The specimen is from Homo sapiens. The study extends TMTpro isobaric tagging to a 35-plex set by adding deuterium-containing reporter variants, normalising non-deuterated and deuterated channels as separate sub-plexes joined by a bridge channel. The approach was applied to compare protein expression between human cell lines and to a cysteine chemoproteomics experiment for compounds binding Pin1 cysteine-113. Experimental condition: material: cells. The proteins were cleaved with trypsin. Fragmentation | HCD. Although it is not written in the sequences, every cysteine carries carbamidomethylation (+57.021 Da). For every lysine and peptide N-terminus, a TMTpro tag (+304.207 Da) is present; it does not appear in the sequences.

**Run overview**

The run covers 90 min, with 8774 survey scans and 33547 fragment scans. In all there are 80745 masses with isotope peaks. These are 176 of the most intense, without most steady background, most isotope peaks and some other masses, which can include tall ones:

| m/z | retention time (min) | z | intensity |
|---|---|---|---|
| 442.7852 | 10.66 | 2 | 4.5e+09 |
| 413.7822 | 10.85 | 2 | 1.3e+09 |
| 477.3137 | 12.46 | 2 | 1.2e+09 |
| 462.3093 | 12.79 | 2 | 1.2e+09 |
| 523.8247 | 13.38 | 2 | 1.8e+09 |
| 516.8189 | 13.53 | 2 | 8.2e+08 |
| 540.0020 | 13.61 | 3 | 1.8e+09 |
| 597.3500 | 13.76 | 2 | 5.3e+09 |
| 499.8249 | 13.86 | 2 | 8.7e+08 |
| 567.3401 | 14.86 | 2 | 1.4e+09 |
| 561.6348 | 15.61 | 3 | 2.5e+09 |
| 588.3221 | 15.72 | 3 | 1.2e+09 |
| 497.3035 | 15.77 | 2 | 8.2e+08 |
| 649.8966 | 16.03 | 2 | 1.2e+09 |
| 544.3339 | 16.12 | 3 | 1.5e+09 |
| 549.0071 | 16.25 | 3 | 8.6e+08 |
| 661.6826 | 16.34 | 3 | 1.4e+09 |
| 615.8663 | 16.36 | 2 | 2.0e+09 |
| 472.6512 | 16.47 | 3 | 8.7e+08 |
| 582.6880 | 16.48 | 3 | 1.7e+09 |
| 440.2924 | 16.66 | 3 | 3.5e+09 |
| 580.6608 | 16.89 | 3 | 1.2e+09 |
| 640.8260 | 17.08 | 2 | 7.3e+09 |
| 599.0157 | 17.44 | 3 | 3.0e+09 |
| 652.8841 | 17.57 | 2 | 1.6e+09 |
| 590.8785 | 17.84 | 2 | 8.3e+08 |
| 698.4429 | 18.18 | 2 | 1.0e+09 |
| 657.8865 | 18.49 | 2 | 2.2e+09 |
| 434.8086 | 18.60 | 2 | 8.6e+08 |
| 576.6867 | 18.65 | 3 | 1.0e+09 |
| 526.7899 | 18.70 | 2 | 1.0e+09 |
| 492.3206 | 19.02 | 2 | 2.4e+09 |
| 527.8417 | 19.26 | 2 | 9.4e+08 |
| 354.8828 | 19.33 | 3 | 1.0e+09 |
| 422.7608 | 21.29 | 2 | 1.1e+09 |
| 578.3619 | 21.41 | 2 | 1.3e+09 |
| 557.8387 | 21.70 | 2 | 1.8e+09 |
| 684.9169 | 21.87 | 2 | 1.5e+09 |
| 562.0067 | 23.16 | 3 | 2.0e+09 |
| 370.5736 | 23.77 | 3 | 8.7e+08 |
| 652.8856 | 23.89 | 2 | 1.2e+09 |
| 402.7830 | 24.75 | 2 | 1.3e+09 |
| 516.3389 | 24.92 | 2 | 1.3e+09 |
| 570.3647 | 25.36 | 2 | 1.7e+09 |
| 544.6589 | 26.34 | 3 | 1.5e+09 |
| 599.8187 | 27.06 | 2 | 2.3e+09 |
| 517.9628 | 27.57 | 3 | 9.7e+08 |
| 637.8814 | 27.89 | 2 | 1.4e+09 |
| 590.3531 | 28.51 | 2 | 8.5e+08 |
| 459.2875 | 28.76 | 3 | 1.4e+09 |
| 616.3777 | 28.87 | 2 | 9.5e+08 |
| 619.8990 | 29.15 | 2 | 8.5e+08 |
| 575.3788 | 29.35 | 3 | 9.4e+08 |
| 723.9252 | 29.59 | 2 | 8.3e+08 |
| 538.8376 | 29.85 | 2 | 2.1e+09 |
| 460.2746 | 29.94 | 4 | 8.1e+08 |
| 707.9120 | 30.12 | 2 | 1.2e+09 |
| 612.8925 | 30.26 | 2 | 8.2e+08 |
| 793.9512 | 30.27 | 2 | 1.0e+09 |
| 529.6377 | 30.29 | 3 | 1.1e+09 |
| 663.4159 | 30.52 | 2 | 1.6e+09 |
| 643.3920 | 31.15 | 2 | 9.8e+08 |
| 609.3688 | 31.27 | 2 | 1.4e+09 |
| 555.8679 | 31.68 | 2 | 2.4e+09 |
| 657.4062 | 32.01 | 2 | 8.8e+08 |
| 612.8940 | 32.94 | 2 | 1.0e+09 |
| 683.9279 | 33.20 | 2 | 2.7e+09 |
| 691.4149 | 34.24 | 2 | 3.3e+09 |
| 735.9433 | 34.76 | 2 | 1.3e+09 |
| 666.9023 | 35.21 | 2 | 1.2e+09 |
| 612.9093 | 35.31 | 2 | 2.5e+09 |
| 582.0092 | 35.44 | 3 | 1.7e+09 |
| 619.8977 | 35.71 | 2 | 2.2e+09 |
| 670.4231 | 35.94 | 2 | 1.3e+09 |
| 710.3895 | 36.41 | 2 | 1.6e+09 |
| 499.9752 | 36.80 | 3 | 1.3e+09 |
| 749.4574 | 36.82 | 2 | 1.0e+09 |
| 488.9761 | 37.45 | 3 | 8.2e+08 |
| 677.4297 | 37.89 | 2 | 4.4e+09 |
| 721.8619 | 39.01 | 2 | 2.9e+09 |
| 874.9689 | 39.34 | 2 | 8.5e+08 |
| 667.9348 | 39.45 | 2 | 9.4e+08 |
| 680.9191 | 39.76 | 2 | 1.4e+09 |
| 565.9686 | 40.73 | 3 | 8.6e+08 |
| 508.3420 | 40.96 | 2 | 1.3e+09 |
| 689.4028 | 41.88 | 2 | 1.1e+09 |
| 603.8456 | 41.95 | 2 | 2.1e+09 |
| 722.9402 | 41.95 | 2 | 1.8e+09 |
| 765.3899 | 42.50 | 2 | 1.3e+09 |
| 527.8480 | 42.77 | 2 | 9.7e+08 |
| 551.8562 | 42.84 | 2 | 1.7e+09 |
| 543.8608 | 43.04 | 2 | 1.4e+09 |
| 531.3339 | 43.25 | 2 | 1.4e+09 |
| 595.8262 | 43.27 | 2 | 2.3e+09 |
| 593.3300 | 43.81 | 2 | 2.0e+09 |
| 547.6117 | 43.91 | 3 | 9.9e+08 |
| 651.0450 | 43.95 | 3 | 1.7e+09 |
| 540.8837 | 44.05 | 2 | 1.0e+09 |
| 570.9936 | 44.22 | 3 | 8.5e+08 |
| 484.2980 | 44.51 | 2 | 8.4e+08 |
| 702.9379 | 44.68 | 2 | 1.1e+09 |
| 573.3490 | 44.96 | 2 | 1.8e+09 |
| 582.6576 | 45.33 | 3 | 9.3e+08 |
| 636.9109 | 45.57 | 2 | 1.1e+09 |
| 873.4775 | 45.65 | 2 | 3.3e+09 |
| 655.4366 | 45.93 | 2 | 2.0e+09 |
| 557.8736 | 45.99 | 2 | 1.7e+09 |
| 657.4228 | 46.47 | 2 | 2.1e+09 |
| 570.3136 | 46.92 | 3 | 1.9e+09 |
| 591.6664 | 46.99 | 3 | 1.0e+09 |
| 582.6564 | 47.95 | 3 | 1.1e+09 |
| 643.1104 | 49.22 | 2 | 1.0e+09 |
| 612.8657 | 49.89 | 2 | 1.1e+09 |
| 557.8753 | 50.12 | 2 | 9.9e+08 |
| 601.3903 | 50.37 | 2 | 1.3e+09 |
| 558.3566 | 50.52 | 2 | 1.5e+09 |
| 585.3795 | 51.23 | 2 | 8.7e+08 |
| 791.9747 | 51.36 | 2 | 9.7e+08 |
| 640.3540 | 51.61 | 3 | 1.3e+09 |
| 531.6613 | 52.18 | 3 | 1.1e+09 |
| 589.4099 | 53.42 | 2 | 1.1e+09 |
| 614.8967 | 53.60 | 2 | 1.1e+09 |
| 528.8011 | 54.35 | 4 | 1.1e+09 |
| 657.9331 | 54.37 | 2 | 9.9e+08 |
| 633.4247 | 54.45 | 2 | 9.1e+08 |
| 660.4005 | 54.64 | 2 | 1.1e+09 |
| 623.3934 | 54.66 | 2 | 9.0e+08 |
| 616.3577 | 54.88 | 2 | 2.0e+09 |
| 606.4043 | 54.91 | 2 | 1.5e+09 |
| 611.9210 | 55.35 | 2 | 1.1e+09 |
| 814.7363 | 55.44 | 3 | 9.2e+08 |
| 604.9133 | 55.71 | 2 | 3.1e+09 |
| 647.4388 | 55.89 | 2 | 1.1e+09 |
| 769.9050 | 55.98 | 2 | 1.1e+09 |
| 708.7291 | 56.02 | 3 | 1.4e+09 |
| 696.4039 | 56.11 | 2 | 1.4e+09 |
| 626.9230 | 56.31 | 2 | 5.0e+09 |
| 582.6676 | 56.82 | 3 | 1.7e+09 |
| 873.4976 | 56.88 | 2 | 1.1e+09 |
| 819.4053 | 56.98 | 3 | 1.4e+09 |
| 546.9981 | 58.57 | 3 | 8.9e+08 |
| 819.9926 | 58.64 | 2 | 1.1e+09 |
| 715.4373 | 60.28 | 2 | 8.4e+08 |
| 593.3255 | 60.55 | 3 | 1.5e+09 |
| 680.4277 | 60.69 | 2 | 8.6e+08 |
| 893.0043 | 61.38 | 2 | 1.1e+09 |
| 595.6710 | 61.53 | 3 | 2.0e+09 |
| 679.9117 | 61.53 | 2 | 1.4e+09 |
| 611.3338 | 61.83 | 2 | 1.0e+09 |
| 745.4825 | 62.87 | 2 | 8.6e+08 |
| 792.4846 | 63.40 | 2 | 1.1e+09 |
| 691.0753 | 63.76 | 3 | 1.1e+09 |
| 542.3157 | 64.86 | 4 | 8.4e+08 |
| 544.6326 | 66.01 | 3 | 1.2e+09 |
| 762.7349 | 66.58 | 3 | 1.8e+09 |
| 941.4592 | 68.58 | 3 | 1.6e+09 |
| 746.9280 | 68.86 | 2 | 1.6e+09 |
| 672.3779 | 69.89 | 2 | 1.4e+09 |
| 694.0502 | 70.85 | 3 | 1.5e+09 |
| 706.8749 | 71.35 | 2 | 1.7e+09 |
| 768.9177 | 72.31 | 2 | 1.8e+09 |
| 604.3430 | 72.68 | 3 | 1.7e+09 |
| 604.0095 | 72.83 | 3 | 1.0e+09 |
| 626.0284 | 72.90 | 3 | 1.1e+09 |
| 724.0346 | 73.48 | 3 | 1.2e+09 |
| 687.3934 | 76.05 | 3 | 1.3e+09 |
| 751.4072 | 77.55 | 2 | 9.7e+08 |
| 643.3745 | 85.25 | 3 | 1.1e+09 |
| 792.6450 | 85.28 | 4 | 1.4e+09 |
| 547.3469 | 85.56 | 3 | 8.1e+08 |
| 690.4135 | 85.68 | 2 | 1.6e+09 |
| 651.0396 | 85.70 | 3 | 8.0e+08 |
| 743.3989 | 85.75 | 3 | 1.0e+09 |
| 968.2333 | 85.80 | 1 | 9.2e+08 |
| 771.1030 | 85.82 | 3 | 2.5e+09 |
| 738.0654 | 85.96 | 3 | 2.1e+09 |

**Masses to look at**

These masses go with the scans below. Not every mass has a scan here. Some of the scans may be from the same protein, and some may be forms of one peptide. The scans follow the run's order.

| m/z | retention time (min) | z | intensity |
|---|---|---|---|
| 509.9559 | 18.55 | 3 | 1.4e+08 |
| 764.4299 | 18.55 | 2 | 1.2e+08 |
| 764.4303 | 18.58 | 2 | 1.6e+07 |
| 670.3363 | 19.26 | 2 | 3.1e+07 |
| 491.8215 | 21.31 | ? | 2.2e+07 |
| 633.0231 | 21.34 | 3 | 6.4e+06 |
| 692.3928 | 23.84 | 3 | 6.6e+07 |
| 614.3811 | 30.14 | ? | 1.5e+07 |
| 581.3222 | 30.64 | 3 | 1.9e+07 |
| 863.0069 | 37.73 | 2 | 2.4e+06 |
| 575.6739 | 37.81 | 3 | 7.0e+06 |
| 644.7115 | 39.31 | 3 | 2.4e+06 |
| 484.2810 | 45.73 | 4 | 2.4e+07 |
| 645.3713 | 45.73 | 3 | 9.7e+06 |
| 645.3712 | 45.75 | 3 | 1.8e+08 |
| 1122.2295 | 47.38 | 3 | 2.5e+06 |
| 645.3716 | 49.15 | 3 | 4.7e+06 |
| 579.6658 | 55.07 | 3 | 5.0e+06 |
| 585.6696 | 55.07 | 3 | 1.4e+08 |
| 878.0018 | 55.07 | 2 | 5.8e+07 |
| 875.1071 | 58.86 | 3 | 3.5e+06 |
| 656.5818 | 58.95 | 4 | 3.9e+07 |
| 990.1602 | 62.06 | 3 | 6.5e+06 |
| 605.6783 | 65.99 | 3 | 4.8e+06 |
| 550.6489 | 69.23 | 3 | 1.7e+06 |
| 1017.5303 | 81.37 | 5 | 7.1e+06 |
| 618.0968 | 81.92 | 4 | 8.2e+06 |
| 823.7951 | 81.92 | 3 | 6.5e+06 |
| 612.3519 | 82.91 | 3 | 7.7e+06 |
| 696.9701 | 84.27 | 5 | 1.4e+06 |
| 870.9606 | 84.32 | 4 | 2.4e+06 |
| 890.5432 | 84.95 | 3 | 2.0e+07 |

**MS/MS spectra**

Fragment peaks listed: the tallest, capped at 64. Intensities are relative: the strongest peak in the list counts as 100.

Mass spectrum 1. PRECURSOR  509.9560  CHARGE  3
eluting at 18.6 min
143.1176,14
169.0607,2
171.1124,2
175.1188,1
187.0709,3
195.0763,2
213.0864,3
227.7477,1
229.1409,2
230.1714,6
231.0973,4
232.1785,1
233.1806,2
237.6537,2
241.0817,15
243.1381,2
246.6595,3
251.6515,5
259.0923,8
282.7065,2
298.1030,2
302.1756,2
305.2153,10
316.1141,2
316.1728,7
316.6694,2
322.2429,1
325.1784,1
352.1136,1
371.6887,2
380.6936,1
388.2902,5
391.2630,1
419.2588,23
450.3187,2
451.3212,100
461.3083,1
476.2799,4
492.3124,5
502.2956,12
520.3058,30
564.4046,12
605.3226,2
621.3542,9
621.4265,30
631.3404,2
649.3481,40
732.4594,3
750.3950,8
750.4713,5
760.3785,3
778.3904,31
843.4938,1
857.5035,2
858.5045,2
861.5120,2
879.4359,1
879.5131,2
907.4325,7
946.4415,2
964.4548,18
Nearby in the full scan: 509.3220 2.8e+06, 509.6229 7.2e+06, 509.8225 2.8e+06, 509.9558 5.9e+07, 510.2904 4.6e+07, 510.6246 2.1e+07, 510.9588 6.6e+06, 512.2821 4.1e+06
Best candidate: NTEEEGLK
Probability: 99%
Lower-ranked matches: -
Source protein: Bcl-2-associated transcription factor 1 (BCLAF1, Q9NYF8)
Annotation: y1 at 451.32, y2 at 564.40, y2 2+ at 282.71, y3 at 621.43, y4 at 750.47, y5 at 879.51, b1 at 419.26, b2 at 520.31, b3 at 649.35, b4 at 778.39, b5 at 907.43, b6 at 964.45, y4-H2O at 732.46, b2-H2O at 502.30, b3-H2O at 631.34, b4-H2O at 760.38, b6-H2O at 946.44, a1 at 391.26, a2 at 492.31, a3 at 621.35, a4 at 750.40, a5 at 879.44, int. GL-CO at 143.12, int. EG-H2O at 169.06, int. GL at 171.11, int. EG at 187.07, int. TE-H2O at 213.09, int. TE at 231.10, int. EE-H2O at 241.08, int. EE at 259.09, int. EEG-H2O at 298.10, int. EEG at 316.11, cleaved tag at 305.22

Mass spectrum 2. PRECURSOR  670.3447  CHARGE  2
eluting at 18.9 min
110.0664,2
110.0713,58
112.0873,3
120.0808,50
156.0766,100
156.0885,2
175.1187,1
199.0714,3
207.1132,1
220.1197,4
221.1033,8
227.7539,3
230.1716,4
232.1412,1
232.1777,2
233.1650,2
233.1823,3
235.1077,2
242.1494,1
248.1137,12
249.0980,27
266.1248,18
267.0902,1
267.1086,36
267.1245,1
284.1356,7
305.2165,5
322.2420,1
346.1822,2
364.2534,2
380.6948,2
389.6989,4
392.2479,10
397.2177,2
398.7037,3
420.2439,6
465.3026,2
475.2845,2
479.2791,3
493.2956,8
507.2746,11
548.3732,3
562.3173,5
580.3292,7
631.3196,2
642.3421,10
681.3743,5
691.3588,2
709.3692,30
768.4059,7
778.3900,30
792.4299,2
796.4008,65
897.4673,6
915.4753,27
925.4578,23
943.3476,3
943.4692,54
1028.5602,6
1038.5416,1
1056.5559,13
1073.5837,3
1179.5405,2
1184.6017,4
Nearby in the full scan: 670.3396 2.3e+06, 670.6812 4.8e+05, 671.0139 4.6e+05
Best candidate: STSESFIQH
Probability: 99%
Lower-ranked matches: -
Source protein: Bcl-2-associated transcription factor 1 (BCLAF1, Q9NYF8)
Annotation: y1 at 156.08, y2 at 284.14, y3 at 397.22, y5 at 631.32, b1 at 392.25, b2 at 493.30, b3 at 580.33, b4 at 709.37, b5 at 796.40, b6 at 943.47, b7 at 1056.56, b8 at 1184.60, y2-H2O at 266.12, y2-NH3 at 267.11, b2-H2O at 475.28, b3-H2O at 562.32, b4-H2O at 691.36, b5-H2O at 778.39, b6-H2O at 925.46, b7-H2O at 1038.54, a1 at 364.25, a2 at 465.30, a4 at 681.37, a5 at 768.41, a6 at 915.48, a7 at 1028.56, int. SF-CO at 207.11, int. SF at 235.11, int. IQ at 242.15, immonium H at 110.07, immonium F at 120.08, cleaved tag at 305.22

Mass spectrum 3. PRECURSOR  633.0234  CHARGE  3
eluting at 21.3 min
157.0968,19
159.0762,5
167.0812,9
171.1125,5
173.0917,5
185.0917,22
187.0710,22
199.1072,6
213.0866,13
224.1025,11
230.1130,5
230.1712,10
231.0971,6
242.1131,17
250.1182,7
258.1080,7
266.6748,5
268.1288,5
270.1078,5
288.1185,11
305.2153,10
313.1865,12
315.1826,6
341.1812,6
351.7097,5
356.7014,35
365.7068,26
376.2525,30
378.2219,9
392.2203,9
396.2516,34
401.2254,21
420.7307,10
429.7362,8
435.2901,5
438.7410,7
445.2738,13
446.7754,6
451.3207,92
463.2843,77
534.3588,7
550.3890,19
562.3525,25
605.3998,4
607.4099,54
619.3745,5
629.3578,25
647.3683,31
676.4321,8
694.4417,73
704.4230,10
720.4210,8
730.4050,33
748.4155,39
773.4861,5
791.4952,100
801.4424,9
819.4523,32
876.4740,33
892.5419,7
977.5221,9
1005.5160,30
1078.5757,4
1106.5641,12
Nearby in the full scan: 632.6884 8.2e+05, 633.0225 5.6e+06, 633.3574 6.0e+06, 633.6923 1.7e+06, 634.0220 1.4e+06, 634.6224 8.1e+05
Best candidate: ASPSTAGETPSGVK
Probability: 99%
Lower-ranked matches: -
Source protein: Translation initiation factor eIF2B subunit delta (EIF2B4, Q9UI10)
Annotation: y1 at 451.32, y2 at 550.39, y3 at 607.41, y4 at 694.44, y5 at 791.50, y5 2+ at 396.25, y6 at 892.54, y6 2+ at 446.78, b1 at 376.25, b2 at 463.28, b4 at 647.37, b5 at 748.42, b6 at 819.45, b7 at 876.47, b8 at 1005.52, b9 at 1106.56, y4-H2O at 676.43, y5-H2O at 773.49, b2-H2O at 445.27, b4-H2O at 629.36, b5-H2O at 730.41, b6-H2O at 801.44, a2 at 435.29, a4 at 619.37, a5 at 720.42, a8 at 977.52, a9 at 1078.58, int. GV at 157.10, int. GE-CO at 159.08, int. SP-H2O at 167.08, int. TP-CO at 171.11, int. TA at 173.09, int. SP at 185.09, int. GE at 187.07, int. TP at 199.11, int. ET-H2O at 213.09, int. PSG-H2O at 224.10, int. TAG at 230.11, int. ET at 231.10, int. PSG at 242.11, int. AGE at 258.11, int. GET-H2O at 270.11, int. GET at 288.12, int. PSGV at 341.18, cleaved tag at 305.22

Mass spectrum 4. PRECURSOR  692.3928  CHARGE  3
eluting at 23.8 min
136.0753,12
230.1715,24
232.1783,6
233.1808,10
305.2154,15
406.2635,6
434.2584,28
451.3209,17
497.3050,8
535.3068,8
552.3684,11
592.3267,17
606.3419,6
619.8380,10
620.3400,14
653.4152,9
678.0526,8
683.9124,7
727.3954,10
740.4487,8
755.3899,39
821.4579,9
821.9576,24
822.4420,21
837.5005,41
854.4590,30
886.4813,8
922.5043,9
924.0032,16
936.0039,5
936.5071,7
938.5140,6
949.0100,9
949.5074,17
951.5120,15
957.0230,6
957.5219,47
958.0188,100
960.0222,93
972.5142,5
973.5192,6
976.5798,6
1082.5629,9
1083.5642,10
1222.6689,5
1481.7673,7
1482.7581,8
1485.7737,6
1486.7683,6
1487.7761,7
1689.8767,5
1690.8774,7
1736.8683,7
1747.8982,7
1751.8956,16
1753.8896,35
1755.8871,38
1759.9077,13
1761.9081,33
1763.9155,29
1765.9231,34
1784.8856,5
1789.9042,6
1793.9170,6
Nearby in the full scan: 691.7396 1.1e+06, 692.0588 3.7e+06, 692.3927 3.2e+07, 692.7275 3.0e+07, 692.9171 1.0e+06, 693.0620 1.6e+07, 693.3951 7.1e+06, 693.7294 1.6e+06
Best candidate: ETGYVVERPSTTK
Probability: 99%
Lower-ranked matches: -
Source protein: Bcl-2-associated transcription factor 1 (BCLAF1, Q9NYF8)
Annotation: y1 at 451.32, y2 at 552.37, y3 at 653.42, y4 at 740.45, y5 at 837.50, y6 2+ at 497.31, y12 2+ at 821.46, b1 at 434.26, b2 at 535.31, b3 at 592.33, b4 at 755.39, b5 at 854.46, b7 at 1082.56, b8 2+ at 619.84, y6-NH3 at 976.58, a1 at 406.26, a4 at 727.40, immonium Y at 136.08, cleaved tag at 305.22, b8 2+ M+1 at 620.34, b7 M+1 at 1083.56

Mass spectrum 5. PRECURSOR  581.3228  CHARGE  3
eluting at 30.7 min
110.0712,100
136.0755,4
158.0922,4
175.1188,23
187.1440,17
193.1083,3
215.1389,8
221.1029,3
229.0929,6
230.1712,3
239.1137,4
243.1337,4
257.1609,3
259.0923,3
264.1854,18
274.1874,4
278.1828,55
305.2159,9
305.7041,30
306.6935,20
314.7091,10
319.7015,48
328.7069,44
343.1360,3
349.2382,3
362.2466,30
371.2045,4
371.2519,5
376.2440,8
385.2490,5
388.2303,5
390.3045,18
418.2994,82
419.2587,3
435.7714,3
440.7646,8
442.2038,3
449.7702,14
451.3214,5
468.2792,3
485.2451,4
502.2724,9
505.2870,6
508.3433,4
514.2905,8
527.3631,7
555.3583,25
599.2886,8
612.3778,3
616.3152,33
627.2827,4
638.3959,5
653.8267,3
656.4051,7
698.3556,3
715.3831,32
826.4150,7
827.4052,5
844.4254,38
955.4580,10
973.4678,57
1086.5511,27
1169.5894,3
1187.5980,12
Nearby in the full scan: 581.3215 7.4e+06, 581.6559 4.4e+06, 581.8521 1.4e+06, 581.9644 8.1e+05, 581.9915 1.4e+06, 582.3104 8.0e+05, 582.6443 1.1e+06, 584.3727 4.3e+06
Best candidate: LHTLEEVNNNVR
Probability: 99%
Lower-ranked matches: -
Source protein: ADP-ribosylation factor-binding protein GGA3 (GGA3, Q9NZ52)
Annotation: y1 at 175.12, y2 at 274.19, y3 at 388.23, y4 at 502.27, y5 at 616.32, y6 at 715.38, y7 at 844.43, y8 at 973.47, y9 at 1086.55, y10 at 1187.60, b1 at 418.30, b2 at 555.36, b2 2+ at 278.18, b3 at 656.41, b3 2+ at 328.71, b4 2+ at 385.25, b5 2+ at 449.77, b6 2+ at 514.29, y1-NH3 at 158.09, y2-NH3 at 257.16, y3-NH3 at 371.20, y4-NH3 at 485.25, y5-NH3 at 599.29, y6-NH3 at 698.36, y7-H2O at 826.42, y7-NH3 at 827.41, y8-H2O at 955.46, y10-H2O at 1169.59, y11-H2O 2+ at 653.83, b3-H2O at 638.40, b3-H2O 2+ at 319.70, b4-H2O 2+ at 376.24, b5-H2O 2+ at 440.76, b6-H2O 2+ at 505.29, a1 at 390.30, a2 at 527.36, int. TL-CO at 187.14, int. TL at 215.14, int. HT-H2O at 221.10, int. NN at 229.09, int. HT at 239.11, int. LE at 243.13, int. EE at 259.09, int. NNN at 343.14, int. VNNN at 442.20, immonium H at 110.07, cleaved tag at 305.22

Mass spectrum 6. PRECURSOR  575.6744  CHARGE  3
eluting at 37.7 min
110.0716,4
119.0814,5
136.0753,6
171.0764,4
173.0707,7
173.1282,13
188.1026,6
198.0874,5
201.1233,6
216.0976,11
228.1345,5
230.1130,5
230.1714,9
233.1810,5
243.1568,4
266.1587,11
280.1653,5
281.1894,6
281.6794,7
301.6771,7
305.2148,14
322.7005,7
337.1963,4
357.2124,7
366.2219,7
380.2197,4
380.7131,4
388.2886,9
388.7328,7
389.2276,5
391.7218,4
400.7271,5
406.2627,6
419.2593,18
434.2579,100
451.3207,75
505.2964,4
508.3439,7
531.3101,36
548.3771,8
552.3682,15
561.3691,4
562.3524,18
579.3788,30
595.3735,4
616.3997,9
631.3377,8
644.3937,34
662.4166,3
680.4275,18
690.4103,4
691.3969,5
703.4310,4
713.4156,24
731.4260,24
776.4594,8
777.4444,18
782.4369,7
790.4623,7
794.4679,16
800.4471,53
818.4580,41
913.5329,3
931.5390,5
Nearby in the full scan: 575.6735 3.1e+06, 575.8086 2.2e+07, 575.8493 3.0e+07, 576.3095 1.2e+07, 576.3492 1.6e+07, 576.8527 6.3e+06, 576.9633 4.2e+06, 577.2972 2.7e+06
Best candidate: EPLSSINTQK
Probability: 99%
Lower-ranked matches: -
Source protein: Transcription initiation factor TFIID subunit 3 (TAF3, Q5VWG9)
Annotation: y1 at 451.32, y2 at 579.38, y3 at 680.43, y4 at 794.47, b1 at 434.26, b2 at 531.31, b3 at 644.39, b4 at 731.43, b5 at 818.46, b6 at 931.54, y2-H2O at 561.37, y2-NH3 at 562.35, y2-NH3 2+ at 281.68, y3-H2O at 662.42, y4-H2O at 776.46, y4-NH3 at 777.44, y4-H2O 2+ at 388.73, y4-NH3 2+ at 389.23, b4-H2O at 713.42, b5-H2O at 800.45, b6-H2O at 913.53, a1 at 406.26, a3 at 616.40, a4 at 703.43, a5 at 790.46, int. LS-CO at 173.13, int. NT-CO at 188.10, int. NT-H2O at 198.09, int. LS at 201.12, int. NT at 216.10, int. IN at 228.13, int. TQ at 230.11, cleaved tag at 305.21

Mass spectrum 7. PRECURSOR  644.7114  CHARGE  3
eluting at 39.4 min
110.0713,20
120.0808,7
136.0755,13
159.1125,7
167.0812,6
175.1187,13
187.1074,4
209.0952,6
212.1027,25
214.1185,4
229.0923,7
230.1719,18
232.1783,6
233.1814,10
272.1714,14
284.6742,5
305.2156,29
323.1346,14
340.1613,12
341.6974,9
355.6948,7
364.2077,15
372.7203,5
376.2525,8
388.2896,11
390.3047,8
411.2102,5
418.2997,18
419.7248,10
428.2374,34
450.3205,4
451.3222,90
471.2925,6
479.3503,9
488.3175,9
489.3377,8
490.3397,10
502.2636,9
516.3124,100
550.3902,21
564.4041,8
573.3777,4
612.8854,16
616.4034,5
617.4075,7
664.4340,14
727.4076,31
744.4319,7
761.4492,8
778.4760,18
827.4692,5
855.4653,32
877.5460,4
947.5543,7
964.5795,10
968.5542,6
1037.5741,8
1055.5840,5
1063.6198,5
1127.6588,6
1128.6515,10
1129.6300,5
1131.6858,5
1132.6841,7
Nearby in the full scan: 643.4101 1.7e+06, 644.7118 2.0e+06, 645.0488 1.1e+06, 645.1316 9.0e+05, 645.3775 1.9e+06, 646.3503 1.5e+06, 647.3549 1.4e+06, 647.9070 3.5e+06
Best candidate: PNPNQISVNNVK
Probability: 99%
Lower-ranked matches: -
Source protein: Metastasis-associated protein MTA1 (MTA1, Q13330)
Annotation: y1 at 451.32, y2 at 550.39, y3 at 664.43, y4 at 778.48, y5 at 877.55, y6 at 964.58, b2 at 516.31, b4 at 727.41, b5 at 855.47, b6 at 968.55, b7 at 1055.58, y4-NH3 at 761.45, y6-NH3 at 947.55, b7-H2O at 1037.57, a2 at 488.32, a5 at 827.47, int. SV-CO at 159.11, int. SV at 187.11, int. NP at 212.10, int. VN at 214.12, int. NN at 229.09, int. PNQ at 340.16, cleaved tag at 305.22

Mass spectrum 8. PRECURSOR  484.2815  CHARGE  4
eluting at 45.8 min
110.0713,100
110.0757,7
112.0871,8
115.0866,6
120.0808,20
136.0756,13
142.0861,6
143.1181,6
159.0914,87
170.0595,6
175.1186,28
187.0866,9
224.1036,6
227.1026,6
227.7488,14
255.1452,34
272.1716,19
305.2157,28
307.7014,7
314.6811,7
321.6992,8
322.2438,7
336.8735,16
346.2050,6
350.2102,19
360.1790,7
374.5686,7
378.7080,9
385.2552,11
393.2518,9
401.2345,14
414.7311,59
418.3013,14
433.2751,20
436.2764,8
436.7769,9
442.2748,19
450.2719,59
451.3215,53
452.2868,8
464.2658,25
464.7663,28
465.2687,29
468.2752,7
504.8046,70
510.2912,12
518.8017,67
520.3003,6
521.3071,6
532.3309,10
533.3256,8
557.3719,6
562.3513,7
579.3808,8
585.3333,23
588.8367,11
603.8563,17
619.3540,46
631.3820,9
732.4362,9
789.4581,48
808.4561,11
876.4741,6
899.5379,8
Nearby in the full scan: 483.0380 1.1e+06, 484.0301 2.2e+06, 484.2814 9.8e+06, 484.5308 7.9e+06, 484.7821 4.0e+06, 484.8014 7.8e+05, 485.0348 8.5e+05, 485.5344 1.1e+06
Best candidate: ISHGEVLEWQK
Probability: 99%
Lower-ranked matches: -
Source protein: Serrate RNA effector molecule homolog (SRRT, Q9BXP5)
Annotation: y1 at 451.32, y2 at 579.38, b1 at 418.30, b3 2+ at 321.70, b4 2+ at 350.21, b5 2+ at 414.73, b6 2+ at 464.27, b8 2+ at 585.33, y2-NH3 at 562.35, immonium H at 110.07, immonium W at 159.09, cleaved tag at 305.22, b6 2+ M+1 at 464.77, b6 2+ M+2 at 465.27

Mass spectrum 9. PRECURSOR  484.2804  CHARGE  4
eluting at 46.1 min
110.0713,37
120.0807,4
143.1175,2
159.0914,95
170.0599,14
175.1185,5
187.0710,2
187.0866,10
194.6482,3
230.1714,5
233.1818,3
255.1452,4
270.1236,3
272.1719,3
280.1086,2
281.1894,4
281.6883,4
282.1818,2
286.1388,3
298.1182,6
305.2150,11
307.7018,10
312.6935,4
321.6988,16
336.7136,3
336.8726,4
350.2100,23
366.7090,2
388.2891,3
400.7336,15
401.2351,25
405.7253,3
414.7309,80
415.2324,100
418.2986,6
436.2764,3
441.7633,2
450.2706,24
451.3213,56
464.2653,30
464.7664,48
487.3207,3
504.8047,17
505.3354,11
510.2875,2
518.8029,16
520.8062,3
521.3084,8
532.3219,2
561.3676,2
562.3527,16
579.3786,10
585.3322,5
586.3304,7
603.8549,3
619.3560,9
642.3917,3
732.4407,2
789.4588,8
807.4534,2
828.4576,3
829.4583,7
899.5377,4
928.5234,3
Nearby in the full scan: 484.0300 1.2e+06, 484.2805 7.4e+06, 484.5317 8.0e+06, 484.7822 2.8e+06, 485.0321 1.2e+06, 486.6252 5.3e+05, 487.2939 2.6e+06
Same precursor as scan 8 and at about the same time. Recurring here: that scan's b1, b3 2+, b4 2+, b5 2+, b6 2+, b8 2+, y1 and y2.
Best candidate: ISHGEVLEWQK
Probability: 99%
Lower-ranked matches: -
Source protein: Serrate RNA effector molecule homolog (SRRT, Q9BXP5)
Annotation: y1 at 451.32, y2 at 579.38, b1 at 418.30, b2 at 505.34, b3 at 642.39, b3 2+ at 321.70, b4 2+ at 350.21, b5 at 828.46, b5 2+ at 414.73, b6 2+ at 464.27, b7 2+ at 520.81, b8 2+ at 585.33, y2-H2O at 561.37, y2-NH3 at 562.35, b2-H2O at 487.32, b3-H2O 2+ at 312.69, b5-H2O 2+ at 405.73, int. GE at 187.07, int. GEV at 286.14, immonium H at 110.07, immonium W at 159.09, cleaved tag at 305.22

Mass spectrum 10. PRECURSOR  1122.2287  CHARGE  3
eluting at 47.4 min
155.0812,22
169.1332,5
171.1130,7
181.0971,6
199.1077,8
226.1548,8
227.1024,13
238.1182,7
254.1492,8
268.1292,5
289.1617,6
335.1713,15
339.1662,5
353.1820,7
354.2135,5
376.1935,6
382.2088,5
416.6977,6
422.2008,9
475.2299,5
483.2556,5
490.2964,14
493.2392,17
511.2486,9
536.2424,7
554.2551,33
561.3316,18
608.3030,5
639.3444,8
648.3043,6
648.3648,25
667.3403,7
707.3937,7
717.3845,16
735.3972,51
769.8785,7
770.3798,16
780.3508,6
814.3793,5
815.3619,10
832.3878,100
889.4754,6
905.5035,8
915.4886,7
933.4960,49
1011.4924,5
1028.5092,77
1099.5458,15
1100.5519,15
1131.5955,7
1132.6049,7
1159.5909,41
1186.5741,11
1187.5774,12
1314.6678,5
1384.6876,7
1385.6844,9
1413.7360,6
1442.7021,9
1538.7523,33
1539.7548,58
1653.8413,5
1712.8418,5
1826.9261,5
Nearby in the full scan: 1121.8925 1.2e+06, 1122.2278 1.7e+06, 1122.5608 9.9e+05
Best candidate: GQASSPTPEPGVGAGDLPGPTSAPVPSGSQSGGR picked at isotope +1
Probability: 90%
Lower-ranked matches: -
Source protein: Mediator of DNA damage checkpoint protein 1 (MDC1, Q14676)
Annotation: y3 at 289.16, y4 at 376.19, y7 at 648.30, y9 at 832.39, y9 2+ at 416.70, y11 at 1028.51, y12 at 1099.55, y13 at 1186.57, y15 at 1384.69, y17 at 1538.75, y17 2+ at 769.88, b2 at 490.30, b3 at 561.33, b4 at 648.36, b5 at 735.40, b7 at 933.50, b9 at 1159.59, b16 at 1712.84, y9-H2O at 814.38, y9-NH3 at 815.36, y11-NH3 at 1011.49, b5-H2O at 717.38, b7-H2O at 915.49, a7 at 905.50, a9 at 1131.60, int. PG at 155.08, int. PT-CO at 171.11, int. PT-H2O at 181.10, int. PT at 199.11, int. PE at 227.10, int. PGV at 254.15, int. PGPT at 353.18, int. PGVGA at 382.21, int. PGPTSA at 511.25, y17 2+ M+1 at 770.38, y12 M+1 at 1100.55, a9 M+1 at 1132.60, y13 M+1 at 1187.58, y15 M+1 at 1385.68, y17 M+1 at 1539.75

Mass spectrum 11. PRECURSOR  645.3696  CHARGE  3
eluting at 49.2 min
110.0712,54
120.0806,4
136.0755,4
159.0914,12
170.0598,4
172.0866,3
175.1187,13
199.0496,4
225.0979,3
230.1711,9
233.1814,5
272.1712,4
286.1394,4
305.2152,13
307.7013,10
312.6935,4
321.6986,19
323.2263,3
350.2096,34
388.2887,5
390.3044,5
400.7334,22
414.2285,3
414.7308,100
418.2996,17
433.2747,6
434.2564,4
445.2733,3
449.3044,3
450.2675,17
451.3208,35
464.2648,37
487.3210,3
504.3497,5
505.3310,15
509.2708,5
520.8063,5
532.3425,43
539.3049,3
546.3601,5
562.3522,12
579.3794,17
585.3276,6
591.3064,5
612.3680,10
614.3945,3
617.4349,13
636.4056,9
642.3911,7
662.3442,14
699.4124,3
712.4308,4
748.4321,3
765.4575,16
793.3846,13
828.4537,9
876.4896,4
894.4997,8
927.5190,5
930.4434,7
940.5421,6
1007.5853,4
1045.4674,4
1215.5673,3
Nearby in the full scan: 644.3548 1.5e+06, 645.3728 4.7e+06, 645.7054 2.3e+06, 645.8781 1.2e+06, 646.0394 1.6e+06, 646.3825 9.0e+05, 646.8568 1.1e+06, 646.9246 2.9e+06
The same neutral mass as scan 9, in a different charge state, but 3 min later. Recurring here: scan 9's b4 2+, b5, b5 2+, b6 2+, b7 2+, b8 2+, y1 and y2.
Best candidate: ISHGEVLEWQK
Probability: 99%
Lower-ranked matches: -
Source protein: Serrate RNA effector molecule homolog (SRRT, Q9BXP5)
Annotation: y1 at 451.32, y2 at 579.38, y3 at 765.46, y4 at 894.50, y5 at 1007.59, b1 at 418.30, b2 at 505.33, b3 at 642.39, b3 2+ at 321.70, b4 at 699.41, b4 2+ at 350.21, b5 at 828.45, b5 2+ at 414.73, b6 at 927.52, b6 2+ at 464.26, b7 2+ at 520.81, b8 2+ at 585.33, y2-NH3 at 562.35, y3-NH3 at 748.43, y4-H2O at 876.49, b2-H2O at 487.32, b3-H2O 2+ at 312.69, a1 at 390.30, a3 at 614.39, int. SH at 225.10, int. GEV at 286.14, immonium H at 110.07, immonium W at 159.09, cleaved tag at 305.22

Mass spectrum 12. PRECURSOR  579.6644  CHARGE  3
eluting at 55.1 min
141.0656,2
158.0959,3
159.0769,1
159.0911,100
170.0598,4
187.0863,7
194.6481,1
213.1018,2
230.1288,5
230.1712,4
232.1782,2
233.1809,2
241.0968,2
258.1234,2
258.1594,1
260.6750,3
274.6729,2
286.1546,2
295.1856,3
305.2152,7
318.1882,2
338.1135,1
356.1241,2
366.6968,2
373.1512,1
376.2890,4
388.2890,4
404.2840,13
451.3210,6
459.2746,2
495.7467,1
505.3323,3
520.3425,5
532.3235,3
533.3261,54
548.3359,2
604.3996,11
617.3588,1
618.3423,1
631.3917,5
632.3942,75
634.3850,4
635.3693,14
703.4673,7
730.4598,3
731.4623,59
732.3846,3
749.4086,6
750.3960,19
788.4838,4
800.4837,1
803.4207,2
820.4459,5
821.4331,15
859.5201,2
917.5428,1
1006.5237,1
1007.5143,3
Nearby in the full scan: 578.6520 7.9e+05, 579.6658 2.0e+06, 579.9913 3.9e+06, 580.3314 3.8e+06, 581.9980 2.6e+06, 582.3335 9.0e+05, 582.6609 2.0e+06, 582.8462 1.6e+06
Best candidate: VEVVWADNS[Dehydrated]K
Probability: 90%
Lower-ranked matches: -
Source protein: (E3-independent) E2 ubiquitin-conjugating enzyme (UBE2O, Q9C0C9)
Annotation: y1 at 451.32, y2 at 520.34, y2 2+ at 260.68, y3 at 634.39, y4 at 749.41, y5 at 820.45, y6 at 1006.52, b1 at 404.28, b2 at 533.33, b3 at 632.39, b4 at 731.46, b5 at 917.54, y3-NH3 at 617.36, y4-NH3 at 732.38, y4-NH3 2+ at 366.70, y5-NH3 at 803.42, a1 at 376.29, a2 at 505.33, a3 at 604.40, a4 at 703.47, int. WA-CO at 230.13, int. WA at 258.12, int. VW-CO at 258.16, int. VW at 286.15, int. WAD at 373.15, immonium W at 159.09, cleaved tag at 305.22

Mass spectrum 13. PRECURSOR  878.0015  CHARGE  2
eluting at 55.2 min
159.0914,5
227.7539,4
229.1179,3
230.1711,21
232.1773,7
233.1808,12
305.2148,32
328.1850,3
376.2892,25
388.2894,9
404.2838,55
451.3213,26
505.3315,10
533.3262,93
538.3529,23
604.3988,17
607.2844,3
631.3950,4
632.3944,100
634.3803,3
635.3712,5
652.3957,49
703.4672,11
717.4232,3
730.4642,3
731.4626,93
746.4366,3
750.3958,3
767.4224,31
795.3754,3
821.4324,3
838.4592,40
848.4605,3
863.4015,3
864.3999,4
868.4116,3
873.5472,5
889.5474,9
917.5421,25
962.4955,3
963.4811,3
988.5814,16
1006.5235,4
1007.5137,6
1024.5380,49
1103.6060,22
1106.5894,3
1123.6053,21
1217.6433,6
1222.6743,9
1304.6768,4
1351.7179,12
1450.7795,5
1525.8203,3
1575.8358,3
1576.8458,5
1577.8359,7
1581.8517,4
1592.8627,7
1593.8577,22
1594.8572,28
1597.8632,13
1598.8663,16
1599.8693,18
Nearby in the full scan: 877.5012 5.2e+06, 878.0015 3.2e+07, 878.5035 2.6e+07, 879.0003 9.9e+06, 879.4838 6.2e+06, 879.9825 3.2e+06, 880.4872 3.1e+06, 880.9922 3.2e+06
Relative to scan 12, this peptide measures about 18.02 Da heavier. Shared peaks include that scan's b1, b2, b3, b4, b5 and y1. Shifted by that mass: scan 12's y2 to 538.35, y3 to 652.40, y4 to 767.42, y5 to 838.46, y6 to 1024.54.
Best candidate: VEVVWADNSK
Probability: 99%
Lower-ranked matches: -
Source protein: (E3-independent) E2 ubiquitin-conjugating enzyme (UBE2O, Q9C0C9)
Annotation: y1 at 451.32, y2 at 538.35, y3 at 652.40, y4 at 767.42, y5 at 838.46, y6 at 1024.54, y7 at 1123.61, y8 at 1222.67, y9 at 1351.72, b1 at 404.28, b2 at 533.33, b3 at 632.39, b4 at 731.46, b5 at 917.54, b6 at 988.58, b7 at 1103.61, b8 at 1217.64, b9 at 1304.68, y3-H2O at 634.38, y3-NH3 at 635.37, y4-NH3 at 750.40, y5-NH3 at 821.43, y6-H2O at 1006.52, y6-NH3 at 1007.51, y7-NH3 at 1106.59, a1 at 376.29, a2 at 505.33, a3 at 604.40, a4 at 703.47, a5 at 889.55, int. EV at 229.12, int. EVV at 328.19, immonium W at 159.09, cleaved tag at 305.21

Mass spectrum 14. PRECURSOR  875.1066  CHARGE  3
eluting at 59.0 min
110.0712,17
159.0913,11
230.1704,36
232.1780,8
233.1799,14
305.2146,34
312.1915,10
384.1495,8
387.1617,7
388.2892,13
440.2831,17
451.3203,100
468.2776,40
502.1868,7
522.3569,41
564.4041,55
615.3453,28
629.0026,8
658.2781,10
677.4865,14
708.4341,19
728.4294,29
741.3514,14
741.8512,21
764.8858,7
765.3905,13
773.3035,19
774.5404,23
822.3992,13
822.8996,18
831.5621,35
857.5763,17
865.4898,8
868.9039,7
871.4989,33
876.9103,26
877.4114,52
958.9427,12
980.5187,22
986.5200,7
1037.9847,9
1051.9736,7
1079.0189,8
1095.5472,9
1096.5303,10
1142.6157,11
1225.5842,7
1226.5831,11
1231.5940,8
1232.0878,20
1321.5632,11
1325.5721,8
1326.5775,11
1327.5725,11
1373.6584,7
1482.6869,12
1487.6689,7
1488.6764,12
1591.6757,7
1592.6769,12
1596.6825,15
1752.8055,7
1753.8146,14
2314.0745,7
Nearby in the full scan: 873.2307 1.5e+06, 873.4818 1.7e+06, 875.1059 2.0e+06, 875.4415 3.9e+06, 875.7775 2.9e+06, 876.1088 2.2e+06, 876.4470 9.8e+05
Best candidate: YFLHDDRDDGVDYWAK
Probability: 99%
Lower-ranked matches: -
Source protein: Bcl-2-associated transcription factor 1 (BCLAF1, Q9NYF8)
Annotation: y1 at 451.32, y2 at 522.36, y3 at 708.43, y4 at 871.50, y5 at 986.52, y7 at 1142.62, y10 2+ at 764.89, y11 2+ at 822.40, b1 at 468.28, b2 at 615.35, b3 at 728.43, b4 at 865.49, b5 at 980.52, b6 at 1095.55, b9 2+ at 741.35, b12 at 1752.81, b12 2+ at 876.91, a1 at 440.28, int. DDR at 387.16, int. DDRD at 502.19, immonium H at 110.07, immonium W at 159.09, cleaved tag at 305.21, b9 2+ M+1 at 741.85, y11 2+ M+1 at 822.90, b12 2+ M+1 at 877.41, b12 M+1 at 1753.81

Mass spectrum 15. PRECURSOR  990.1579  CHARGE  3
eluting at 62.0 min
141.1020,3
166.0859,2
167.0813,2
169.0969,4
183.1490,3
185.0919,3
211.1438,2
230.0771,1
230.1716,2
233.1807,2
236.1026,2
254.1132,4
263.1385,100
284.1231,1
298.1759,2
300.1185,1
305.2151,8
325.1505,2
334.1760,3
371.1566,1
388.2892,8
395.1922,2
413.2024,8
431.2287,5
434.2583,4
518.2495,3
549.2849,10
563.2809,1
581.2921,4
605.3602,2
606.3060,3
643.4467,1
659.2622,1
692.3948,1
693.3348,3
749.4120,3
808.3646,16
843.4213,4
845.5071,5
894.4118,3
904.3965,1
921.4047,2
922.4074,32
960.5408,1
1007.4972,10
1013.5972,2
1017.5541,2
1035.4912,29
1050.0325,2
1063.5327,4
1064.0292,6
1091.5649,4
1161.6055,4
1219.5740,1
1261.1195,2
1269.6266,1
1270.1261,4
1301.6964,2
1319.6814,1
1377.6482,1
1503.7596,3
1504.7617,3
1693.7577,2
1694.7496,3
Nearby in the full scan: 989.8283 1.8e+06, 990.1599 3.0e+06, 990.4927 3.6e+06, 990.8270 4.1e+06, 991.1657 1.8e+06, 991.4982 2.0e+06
Best candidate: EN[Deamidated]GSDNLPSSAGSGDKPLSDPAPF
Probability: 99%
Lower-ranked matches: -
Source protein: Tumor protein D54 (TPD52L2, O43399)
Annotation: y1 at 166.09, y2 at 263.14, y3 at 334.18, y4 at 431.23, y8 at 843.42, b1 at 434.26, b2 at 549.28, b3 at 606.31, b4 at 693.33, b5 at 808.36, b6 at 922.41, b7 at 1035.49, b9 at 1219.57, b11 at 1377.65, b15 at 1693.76, b16 2+ at 1063.53, b20 2+ at 1269.63, b6-H2O at 904.40, b20-NH3 2+ at 1261.12, a6 at 894.41, a7 at 1007.50, int. PA-CO at 141.10, int. PS-H2O at 167.08, int. PA at 169.10, int. LP-CO at 183.15, int. PS at 185.09, int. LP at 211.14, int. DN at 230.08, int. DPA at 284.12, int. LPS at 298.18, int. SDP at 300.12, int. SDPA at 371.16, int. PLSD at 413.20, int. PLSDPA at 581.29, int. GDK at 605.36, int. KPL at 643.45, int. SGDK at 692.39, cleaved tag at 305.22, b16 2+ M+1 at 1064.03, b20 2+ M+1 at 1270.13, b15 M+1 at 1694.75

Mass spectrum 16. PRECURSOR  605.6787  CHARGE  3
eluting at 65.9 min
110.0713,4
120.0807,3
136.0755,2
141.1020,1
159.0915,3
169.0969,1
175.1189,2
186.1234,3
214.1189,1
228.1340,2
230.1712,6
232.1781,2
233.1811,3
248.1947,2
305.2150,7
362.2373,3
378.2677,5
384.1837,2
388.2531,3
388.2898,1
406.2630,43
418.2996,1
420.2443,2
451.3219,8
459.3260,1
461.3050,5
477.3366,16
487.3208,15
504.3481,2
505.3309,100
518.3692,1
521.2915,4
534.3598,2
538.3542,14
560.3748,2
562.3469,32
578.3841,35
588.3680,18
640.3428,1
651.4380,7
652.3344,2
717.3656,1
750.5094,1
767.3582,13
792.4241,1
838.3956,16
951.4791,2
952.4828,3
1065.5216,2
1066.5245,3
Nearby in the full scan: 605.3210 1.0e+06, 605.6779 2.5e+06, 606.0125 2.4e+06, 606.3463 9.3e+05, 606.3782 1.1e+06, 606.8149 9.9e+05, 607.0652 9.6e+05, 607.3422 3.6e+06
Best candidate: DTMDAINVLSK
Probability: 99%
Lower-ranked matches: -
Source protein: Pseudouridylate synthase 7 homolog (PUS7, Q96PZ0)
Annotation: y1 at 451.32, y2 at 538.35, y3 at 651.44, y4 at 750.51, b1 at 420.24, b2 at 521.29, b3 at 652.33, b4 at 767.36, b5 at 838.40, b6 at 951.48, b7 at 1065.52, cleaved tag at 305.22

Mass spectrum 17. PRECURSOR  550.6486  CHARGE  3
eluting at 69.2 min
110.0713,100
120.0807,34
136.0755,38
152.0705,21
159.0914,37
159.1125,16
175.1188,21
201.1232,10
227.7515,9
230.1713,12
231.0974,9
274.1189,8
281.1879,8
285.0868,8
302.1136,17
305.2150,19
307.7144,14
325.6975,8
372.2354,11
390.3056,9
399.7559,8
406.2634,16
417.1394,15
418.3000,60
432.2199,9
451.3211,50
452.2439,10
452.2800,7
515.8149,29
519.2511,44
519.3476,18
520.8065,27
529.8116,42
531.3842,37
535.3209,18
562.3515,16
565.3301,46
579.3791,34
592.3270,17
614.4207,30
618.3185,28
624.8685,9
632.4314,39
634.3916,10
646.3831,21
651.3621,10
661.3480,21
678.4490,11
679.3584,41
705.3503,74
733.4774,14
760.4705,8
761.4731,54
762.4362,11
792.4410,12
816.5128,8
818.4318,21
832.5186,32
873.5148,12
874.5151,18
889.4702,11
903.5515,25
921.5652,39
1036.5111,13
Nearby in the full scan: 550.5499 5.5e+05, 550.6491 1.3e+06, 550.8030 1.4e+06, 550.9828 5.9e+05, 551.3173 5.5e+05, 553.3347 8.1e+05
Best candidate: LITEALSVSQER
Probability: 90%
Lower-ranked matches: -
Source protein: Histone H1t (H1-6, P22492)
Annotation: y1 at 175.12, y3 at 432.22, y4 at 519.25, y5 at 618.32, y6 at 705.35, y7 at 818.43, y8 at 889.47, b1 at 418.30, b2 at 531.38, b3 at 632.43, b4 at 761.47, b5 at 832.52, b3-H2O at 614.42, a1 at 390.31, a4 at 733.48, cleaved tag at 305.22

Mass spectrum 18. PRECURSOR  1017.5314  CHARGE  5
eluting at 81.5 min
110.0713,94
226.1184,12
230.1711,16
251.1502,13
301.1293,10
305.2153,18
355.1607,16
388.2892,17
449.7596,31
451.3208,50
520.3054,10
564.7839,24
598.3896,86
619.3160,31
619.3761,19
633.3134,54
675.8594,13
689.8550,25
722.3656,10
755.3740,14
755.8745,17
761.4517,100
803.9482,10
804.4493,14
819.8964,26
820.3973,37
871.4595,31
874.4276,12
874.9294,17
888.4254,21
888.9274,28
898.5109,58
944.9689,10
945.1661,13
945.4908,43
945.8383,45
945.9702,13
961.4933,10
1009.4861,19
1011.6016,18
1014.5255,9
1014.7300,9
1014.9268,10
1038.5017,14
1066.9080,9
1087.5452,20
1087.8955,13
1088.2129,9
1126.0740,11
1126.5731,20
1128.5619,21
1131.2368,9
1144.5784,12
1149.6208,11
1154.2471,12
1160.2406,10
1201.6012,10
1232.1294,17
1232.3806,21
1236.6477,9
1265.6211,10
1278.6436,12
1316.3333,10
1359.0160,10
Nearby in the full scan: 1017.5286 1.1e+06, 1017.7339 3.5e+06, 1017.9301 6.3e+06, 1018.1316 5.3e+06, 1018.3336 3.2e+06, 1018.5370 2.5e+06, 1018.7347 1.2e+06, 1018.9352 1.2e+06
Best candidate: NTVHDQEHIMEHLEGVINKPEAEMSPQELQLHYFK
Probability: 99%
Lower-ranked matches: -
Source protein: Multiple coagulation factor deficiency protein 2 (MCFD2, Q8NI22)
Annotation: y1 at 451.32, y2 at 598.39, y3 at 761.45, y4 at 898.51, y4 2+ at 449.76, y5 at 1011.60, y10 2+ at 803.95, y16 2+ at 1126.07, b2 at 520.31, b3 at 619.38, b5 at 871.46, b7 at 1128.56, b7 2+ at 564.78, b8 at 1265.62, b8 2+ at 633.31, b9 2+ at 689.86, b10 2+ at 755.37, b11 2+ at 819.90, b12 2+ at 888.43, b13 2+ at 944.97, b14 2+ at 1009.49, b16 2+ at 1087.55, b19 3+ at 945.17, int. PQ at 226.12, int. HI at 251.15, int. HY at 301.13, int. PQE at 355.16, immonium H at 110.07, cleaved tag at 305.22, b10 2+ M+1 at 755.87, y10 2+ M+1 at 804.45, b11 2+ M+1 at 820.40, b12 2+ M+1 at 888.93, y16 2+ M+1 at 1126.57

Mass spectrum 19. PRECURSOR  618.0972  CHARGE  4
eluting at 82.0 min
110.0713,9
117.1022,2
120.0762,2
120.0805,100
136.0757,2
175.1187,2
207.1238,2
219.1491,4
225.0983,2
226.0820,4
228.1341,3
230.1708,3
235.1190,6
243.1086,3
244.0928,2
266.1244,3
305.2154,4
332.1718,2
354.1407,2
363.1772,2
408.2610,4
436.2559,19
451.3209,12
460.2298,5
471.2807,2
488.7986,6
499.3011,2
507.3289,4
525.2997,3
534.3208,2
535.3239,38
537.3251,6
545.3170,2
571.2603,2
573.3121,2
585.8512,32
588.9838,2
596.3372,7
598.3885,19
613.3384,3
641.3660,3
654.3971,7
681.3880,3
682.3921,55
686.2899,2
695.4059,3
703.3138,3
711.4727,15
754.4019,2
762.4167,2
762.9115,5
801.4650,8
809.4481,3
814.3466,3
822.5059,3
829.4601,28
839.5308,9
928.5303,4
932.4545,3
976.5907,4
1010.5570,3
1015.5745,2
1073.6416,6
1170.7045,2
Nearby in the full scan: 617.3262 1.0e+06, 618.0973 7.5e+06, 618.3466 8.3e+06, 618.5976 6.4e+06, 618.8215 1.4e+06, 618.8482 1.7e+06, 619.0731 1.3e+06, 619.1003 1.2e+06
Best candidate: MVFFVQNEPPHQIFK
Probability: 99%
Lower-ranked matches: -
Source protein: Dyslexia-associated protein KIAA0319-like protein (KIAA0319L, Q8IZA0)
Annotation: y1 at 451.32, y2 at 598.39, y3 at 711.47, y4 at 839.53, y5 at 976.59, y5 2+ at 488.80, y6 at 1073.64, y6 2+ at 537.33, y7 at 1170.70, y7 2+ at 585.85, b1 at 436.26, b2 at 535.32, b3 at 682.39, b4 at 829.46, b5 at 928.53, y4-NH3 at 822.51, y8-H2O 2+ at 641.37, y10-H2O 2+ at 762.42, y10-NH3 2+ at 762.91, a1 at 408.26, a2 at 507.33, a3 at 654.40, a4 at 801.47, int. PH-CO at 207.12, int. NE-H2O at 226.08, int. VQ at 228.13, int. PH at 235.12, int. QN at 243.11, int. NE at 244.09, int. HQ at 266.12, int. PPH at 332.17, int. PHQ at 363.18, int. PPHQ at 460.23, int. PPHQI at 573.31, immonium H at 110.07, immonium F at 120.08, cleaved tag at 305.22

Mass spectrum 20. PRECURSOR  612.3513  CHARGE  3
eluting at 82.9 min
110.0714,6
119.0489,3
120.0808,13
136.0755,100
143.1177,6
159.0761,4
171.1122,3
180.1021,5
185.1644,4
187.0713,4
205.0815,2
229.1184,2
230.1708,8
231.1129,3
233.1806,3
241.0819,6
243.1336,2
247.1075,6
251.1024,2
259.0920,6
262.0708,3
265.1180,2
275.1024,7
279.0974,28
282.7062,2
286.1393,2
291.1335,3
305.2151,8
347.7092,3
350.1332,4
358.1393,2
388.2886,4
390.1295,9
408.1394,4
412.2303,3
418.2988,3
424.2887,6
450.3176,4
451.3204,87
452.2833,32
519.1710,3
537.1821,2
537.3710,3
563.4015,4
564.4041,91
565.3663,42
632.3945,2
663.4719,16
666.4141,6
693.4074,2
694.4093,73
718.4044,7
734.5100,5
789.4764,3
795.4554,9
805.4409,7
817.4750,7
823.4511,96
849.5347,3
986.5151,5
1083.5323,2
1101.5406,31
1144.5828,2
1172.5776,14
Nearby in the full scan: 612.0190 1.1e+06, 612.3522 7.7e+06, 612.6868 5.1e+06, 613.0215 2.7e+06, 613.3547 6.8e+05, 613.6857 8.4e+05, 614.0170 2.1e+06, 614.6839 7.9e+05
Best candidate: FLEEYDAVLK
Probability: 99%
Lower-ranked matches: -
Source protein: Zinc transporter ZIP10 (SLC39A10, Q9ULF5)
Annotation: y1 at 451.32, y2 at 564.40, y2 2+ at 282.71, y3 at 663.47, y4 at 734.51, y5 at 849.53, b1 at 452.28, b2 at 565.37, b3 at 694.41, b4 at 823.45, b5 at 986.52, b6 at 1101.54, b7 at 1172.58, b4-H2O at 805.44, b6-H2O at 1083.53, a1 at 424.29, a2 at 537.37, a3 at 666.41, a4 at 795.46, a7 at 1144.58, int. AV-CO at 143.12, int. DA-CO at 159.08, int. AV at 171.11, int. DA at 187.07, int. EE-H2O at 241.08, int. LE at 243.13, int. YD-CO at 251.10, int. EE at 259.09, int. YD at 279.10, int. DAV at 286.14, int. YDA at 350.13, int. EYD-H2O at 390.13, int. EYD at 408.14, int. EEYD at 537.18, immonium F at 120.08, immonium Y at 136.08, cleaved tag at 305.22

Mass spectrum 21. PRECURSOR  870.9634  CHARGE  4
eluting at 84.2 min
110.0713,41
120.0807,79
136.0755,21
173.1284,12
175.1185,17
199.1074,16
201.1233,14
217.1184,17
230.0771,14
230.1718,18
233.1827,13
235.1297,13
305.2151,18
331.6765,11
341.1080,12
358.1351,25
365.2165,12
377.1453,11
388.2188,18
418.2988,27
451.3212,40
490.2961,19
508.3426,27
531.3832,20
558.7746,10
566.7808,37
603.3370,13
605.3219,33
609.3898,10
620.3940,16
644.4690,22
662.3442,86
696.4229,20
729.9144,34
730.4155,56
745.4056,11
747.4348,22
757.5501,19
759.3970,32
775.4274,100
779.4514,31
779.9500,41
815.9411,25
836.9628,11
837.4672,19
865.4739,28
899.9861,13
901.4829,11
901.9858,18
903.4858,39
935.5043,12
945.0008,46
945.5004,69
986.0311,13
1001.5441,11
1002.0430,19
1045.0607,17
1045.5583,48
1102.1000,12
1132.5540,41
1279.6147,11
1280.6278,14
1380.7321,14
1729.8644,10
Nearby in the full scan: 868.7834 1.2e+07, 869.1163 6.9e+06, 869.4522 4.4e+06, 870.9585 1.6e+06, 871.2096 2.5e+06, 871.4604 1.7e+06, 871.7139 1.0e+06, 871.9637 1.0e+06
Best candidate: GQDGLQNDFLSISEDVPRPPDTVSTGK
Probability: 90%
Lower-ranked matches: -
Source protein: Pseudouridylate synthase 7 homolog (PUS7, Q96PZ0)
Annotation: y1 at 451.32, y2 at 508.34, y3 at 609.39, y4 at 696.42, y9 2+ at 603.34, y11 2+ at 729.91, y12 2+ at 779.45, y13 2+ at 836.96, y14 2+ at 901.48, y15 2+ at 945.00, y16 2+ at 1001.54, y17 2+ at 1045.06, b2 at 490.30, b3 at 605.32, b4 at 662.34, b5 at 775.43, b6 at 903.49, b8 at 1132.55, b9 at 1279.61, a5 at 747.43, int. LS-CO at 173.13, int. LS at 201.12, int. ND at 230.08, int. QND at 358.14, int. NDF at 377.15, immonium F at 120.08, cleaved tag at 305.22, y11 2+ M+1 at 730.42, y12 2+ M+1 at 779.95, y13 2+ M+1 at 837.47, y14 2+ M+1 at 901.99, y15 2+ M+1 at 945.50, y16 2+ M+1 at 1002.04, b9 M+1 at 1280.63

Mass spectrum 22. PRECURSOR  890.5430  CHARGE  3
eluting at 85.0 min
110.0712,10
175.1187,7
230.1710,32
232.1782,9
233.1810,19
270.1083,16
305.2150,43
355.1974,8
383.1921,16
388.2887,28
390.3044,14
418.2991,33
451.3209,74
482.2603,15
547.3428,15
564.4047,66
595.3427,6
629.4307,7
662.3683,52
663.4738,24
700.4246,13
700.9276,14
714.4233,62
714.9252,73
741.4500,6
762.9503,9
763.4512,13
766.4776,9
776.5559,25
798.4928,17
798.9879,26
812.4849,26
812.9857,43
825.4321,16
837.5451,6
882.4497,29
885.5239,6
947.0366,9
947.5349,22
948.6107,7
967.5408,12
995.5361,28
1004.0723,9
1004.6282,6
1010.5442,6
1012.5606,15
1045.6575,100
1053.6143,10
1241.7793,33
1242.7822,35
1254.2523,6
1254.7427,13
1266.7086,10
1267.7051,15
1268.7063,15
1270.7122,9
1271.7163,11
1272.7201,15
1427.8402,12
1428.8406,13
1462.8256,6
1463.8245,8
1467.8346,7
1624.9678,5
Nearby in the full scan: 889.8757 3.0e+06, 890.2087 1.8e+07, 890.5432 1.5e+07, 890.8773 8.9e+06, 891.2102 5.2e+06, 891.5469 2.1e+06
Best candidate: IEDYGLKPVPGDLVLK picked at isotope +1
Probability: 99%
Lower-ranked matches: -
Source protein: Pseudouridylate synthase 7 homolog (PUS7, Q96PZ0)
Annotation: y1 at 451.32, y2 at 564.40, y3 at 663.47, y4 at 776.56, y6 at 948.61, y7 at 1045.66, y9 at 1241.78, y10 2+ at 837.55, b1 at 418.30, b2 at 547.34, b3 at 662.37, b4 at 825.43, b5 at 882.45, b6 at 995.54, b7 at 1427.84, b7 2+ at 714.42, b8 2+ at 762.95, b9 2+ at 812.48, b12 2+ at 947.04, a1 at 390.30, a6 at 967.54, int. PGD at 270.11, int. PGDL at 383.19, int. PGDLV at 482.26, int. PGDLVL at 595.34, int. KPV at 629.43, int. YGLK at 766.48, cleaved tag at 305.22, b7 2+ M+1 at 714.93, b8 2+ M+1 at 763.45, b9 2+ M+1 at 812.99, b12 2+ M+1 at 947.53, y9 M+1 at 1242.78, b7 M+1 at 1428.84

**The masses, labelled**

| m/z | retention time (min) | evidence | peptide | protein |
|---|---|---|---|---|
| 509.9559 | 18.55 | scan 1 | NTEEEGLK | BCLAF1 |
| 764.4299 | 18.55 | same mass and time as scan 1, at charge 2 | NTEEEGLK | BCLAF1 |
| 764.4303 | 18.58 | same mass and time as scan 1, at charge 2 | NTEEEGLK | BCLAF1 |
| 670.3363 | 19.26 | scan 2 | STSESFIQH | BCLAF1 |
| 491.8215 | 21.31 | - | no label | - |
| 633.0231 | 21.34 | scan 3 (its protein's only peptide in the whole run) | ASPSTAGETPSGVK | EIF2B4 (rests on one peptide) |
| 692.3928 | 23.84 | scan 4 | ETGYVVERPSTTK | BCLAF1 |
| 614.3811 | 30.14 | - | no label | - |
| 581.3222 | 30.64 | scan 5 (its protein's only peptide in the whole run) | LHTLEEVNNNVR | GGA3 (rests on one peptide) |
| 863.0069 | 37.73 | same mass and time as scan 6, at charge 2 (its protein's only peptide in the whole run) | EPLSSINTQK | TAF3 (rests on one peptide) |
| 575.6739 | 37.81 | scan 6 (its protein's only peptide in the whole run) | EPLSSINTQK | TAF3 (rests on one peptide) |
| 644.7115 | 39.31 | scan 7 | PNPNQISVNNVK | MTA1 |
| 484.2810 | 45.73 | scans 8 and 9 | ISHGEVLEWQK | SRRT |
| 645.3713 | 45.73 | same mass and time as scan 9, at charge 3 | ISHGEVLEWQK | SRRT |
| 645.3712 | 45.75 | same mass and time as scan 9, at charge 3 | ISHGEVLEWQK | SRRT |
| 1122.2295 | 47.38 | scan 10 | GQASSPTPEPGVGAGDLPGPTSAPVPSGSQSGGR picked at isotope +1 | MDC1 |
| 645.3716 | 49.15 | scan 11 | ISHGEVLEWQK | SRRT |
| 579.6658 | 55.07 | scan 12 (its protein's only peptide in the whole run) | VEVVWADNS[Dehydrated]K | UBE2O (rests on one peptide) |
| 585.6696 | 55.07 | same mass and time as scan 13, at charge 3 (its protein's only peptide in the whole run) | VEVVWADNSK | UBE2O (rests on one peptide) |
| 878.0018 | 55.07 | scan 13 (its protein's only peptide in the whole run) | VEVVWADNSK | UBE2O (rests on one peptide) |
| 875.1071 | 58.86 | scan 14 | YFLHDDRDDGVDYWAK | BCLAF1 |
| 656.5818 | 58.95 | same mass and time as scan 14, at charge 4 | YFLHDDRDDGVDYWAK | BCLAF1 |
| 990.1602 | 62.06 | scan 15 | EN[Deamidated]GSDNLPSSAGSGDKPLSDPAPF | TPD52L2 |
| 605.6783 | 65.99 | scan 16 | DTMDAINVLSK | PUS7 |
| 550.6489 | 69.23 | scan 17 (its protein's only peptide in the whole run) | LITEALSVSQER | H1-6 (rests on one peptide) |
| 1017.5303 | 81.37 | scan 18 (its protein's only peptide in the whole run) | NTVHDQEHIMEHLEGVINKPEAEMSPQELQLHYFK | MCFD2 (rests on one peptide) |
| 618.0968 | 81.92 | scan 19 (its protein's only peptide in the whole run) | MVFFVQNEPPHQIFK | KIAA0319L (rests on one peptide) |
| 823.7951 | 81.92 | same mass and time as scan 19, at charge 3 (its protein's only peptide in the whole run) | MVFFVQNEPPHQIFK | KIAA0319L (rests on one peptide) |
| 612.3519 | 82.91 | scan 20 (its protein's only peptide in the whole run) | FLEEYDAVLK | SLC39A10 (rests on one peptide) |
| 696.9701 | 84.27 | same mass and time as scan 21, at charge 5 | GQDGLQNDFLSISEDVPRPPDTVSTGK | PUS7 |
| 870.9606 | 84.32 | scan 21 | GQDGLQNDFLSISEDVPRPPDTVSTGK | PUS7 |
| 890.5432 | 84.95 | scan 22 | IEDYGLKPVPGDLVLK picked at isotope +1 | PUS7 |

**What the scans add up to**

- Scans 1, 2, 4 and 14: 4 peptides of Bcl-2-associated transcription factor 1 (BCLAF1, Q9NYF8). These scans cover residues 430-437, 463-475, 600-608 and 846-861 of its 920 residues.
- Scans 16, 21 and 22: 3 peptides of Pseudouridylate synthase 7 homolog (PUS7, Q96PZ0). These scans cover residues 43-69, 268-278 and 492-507 of its 661 residues.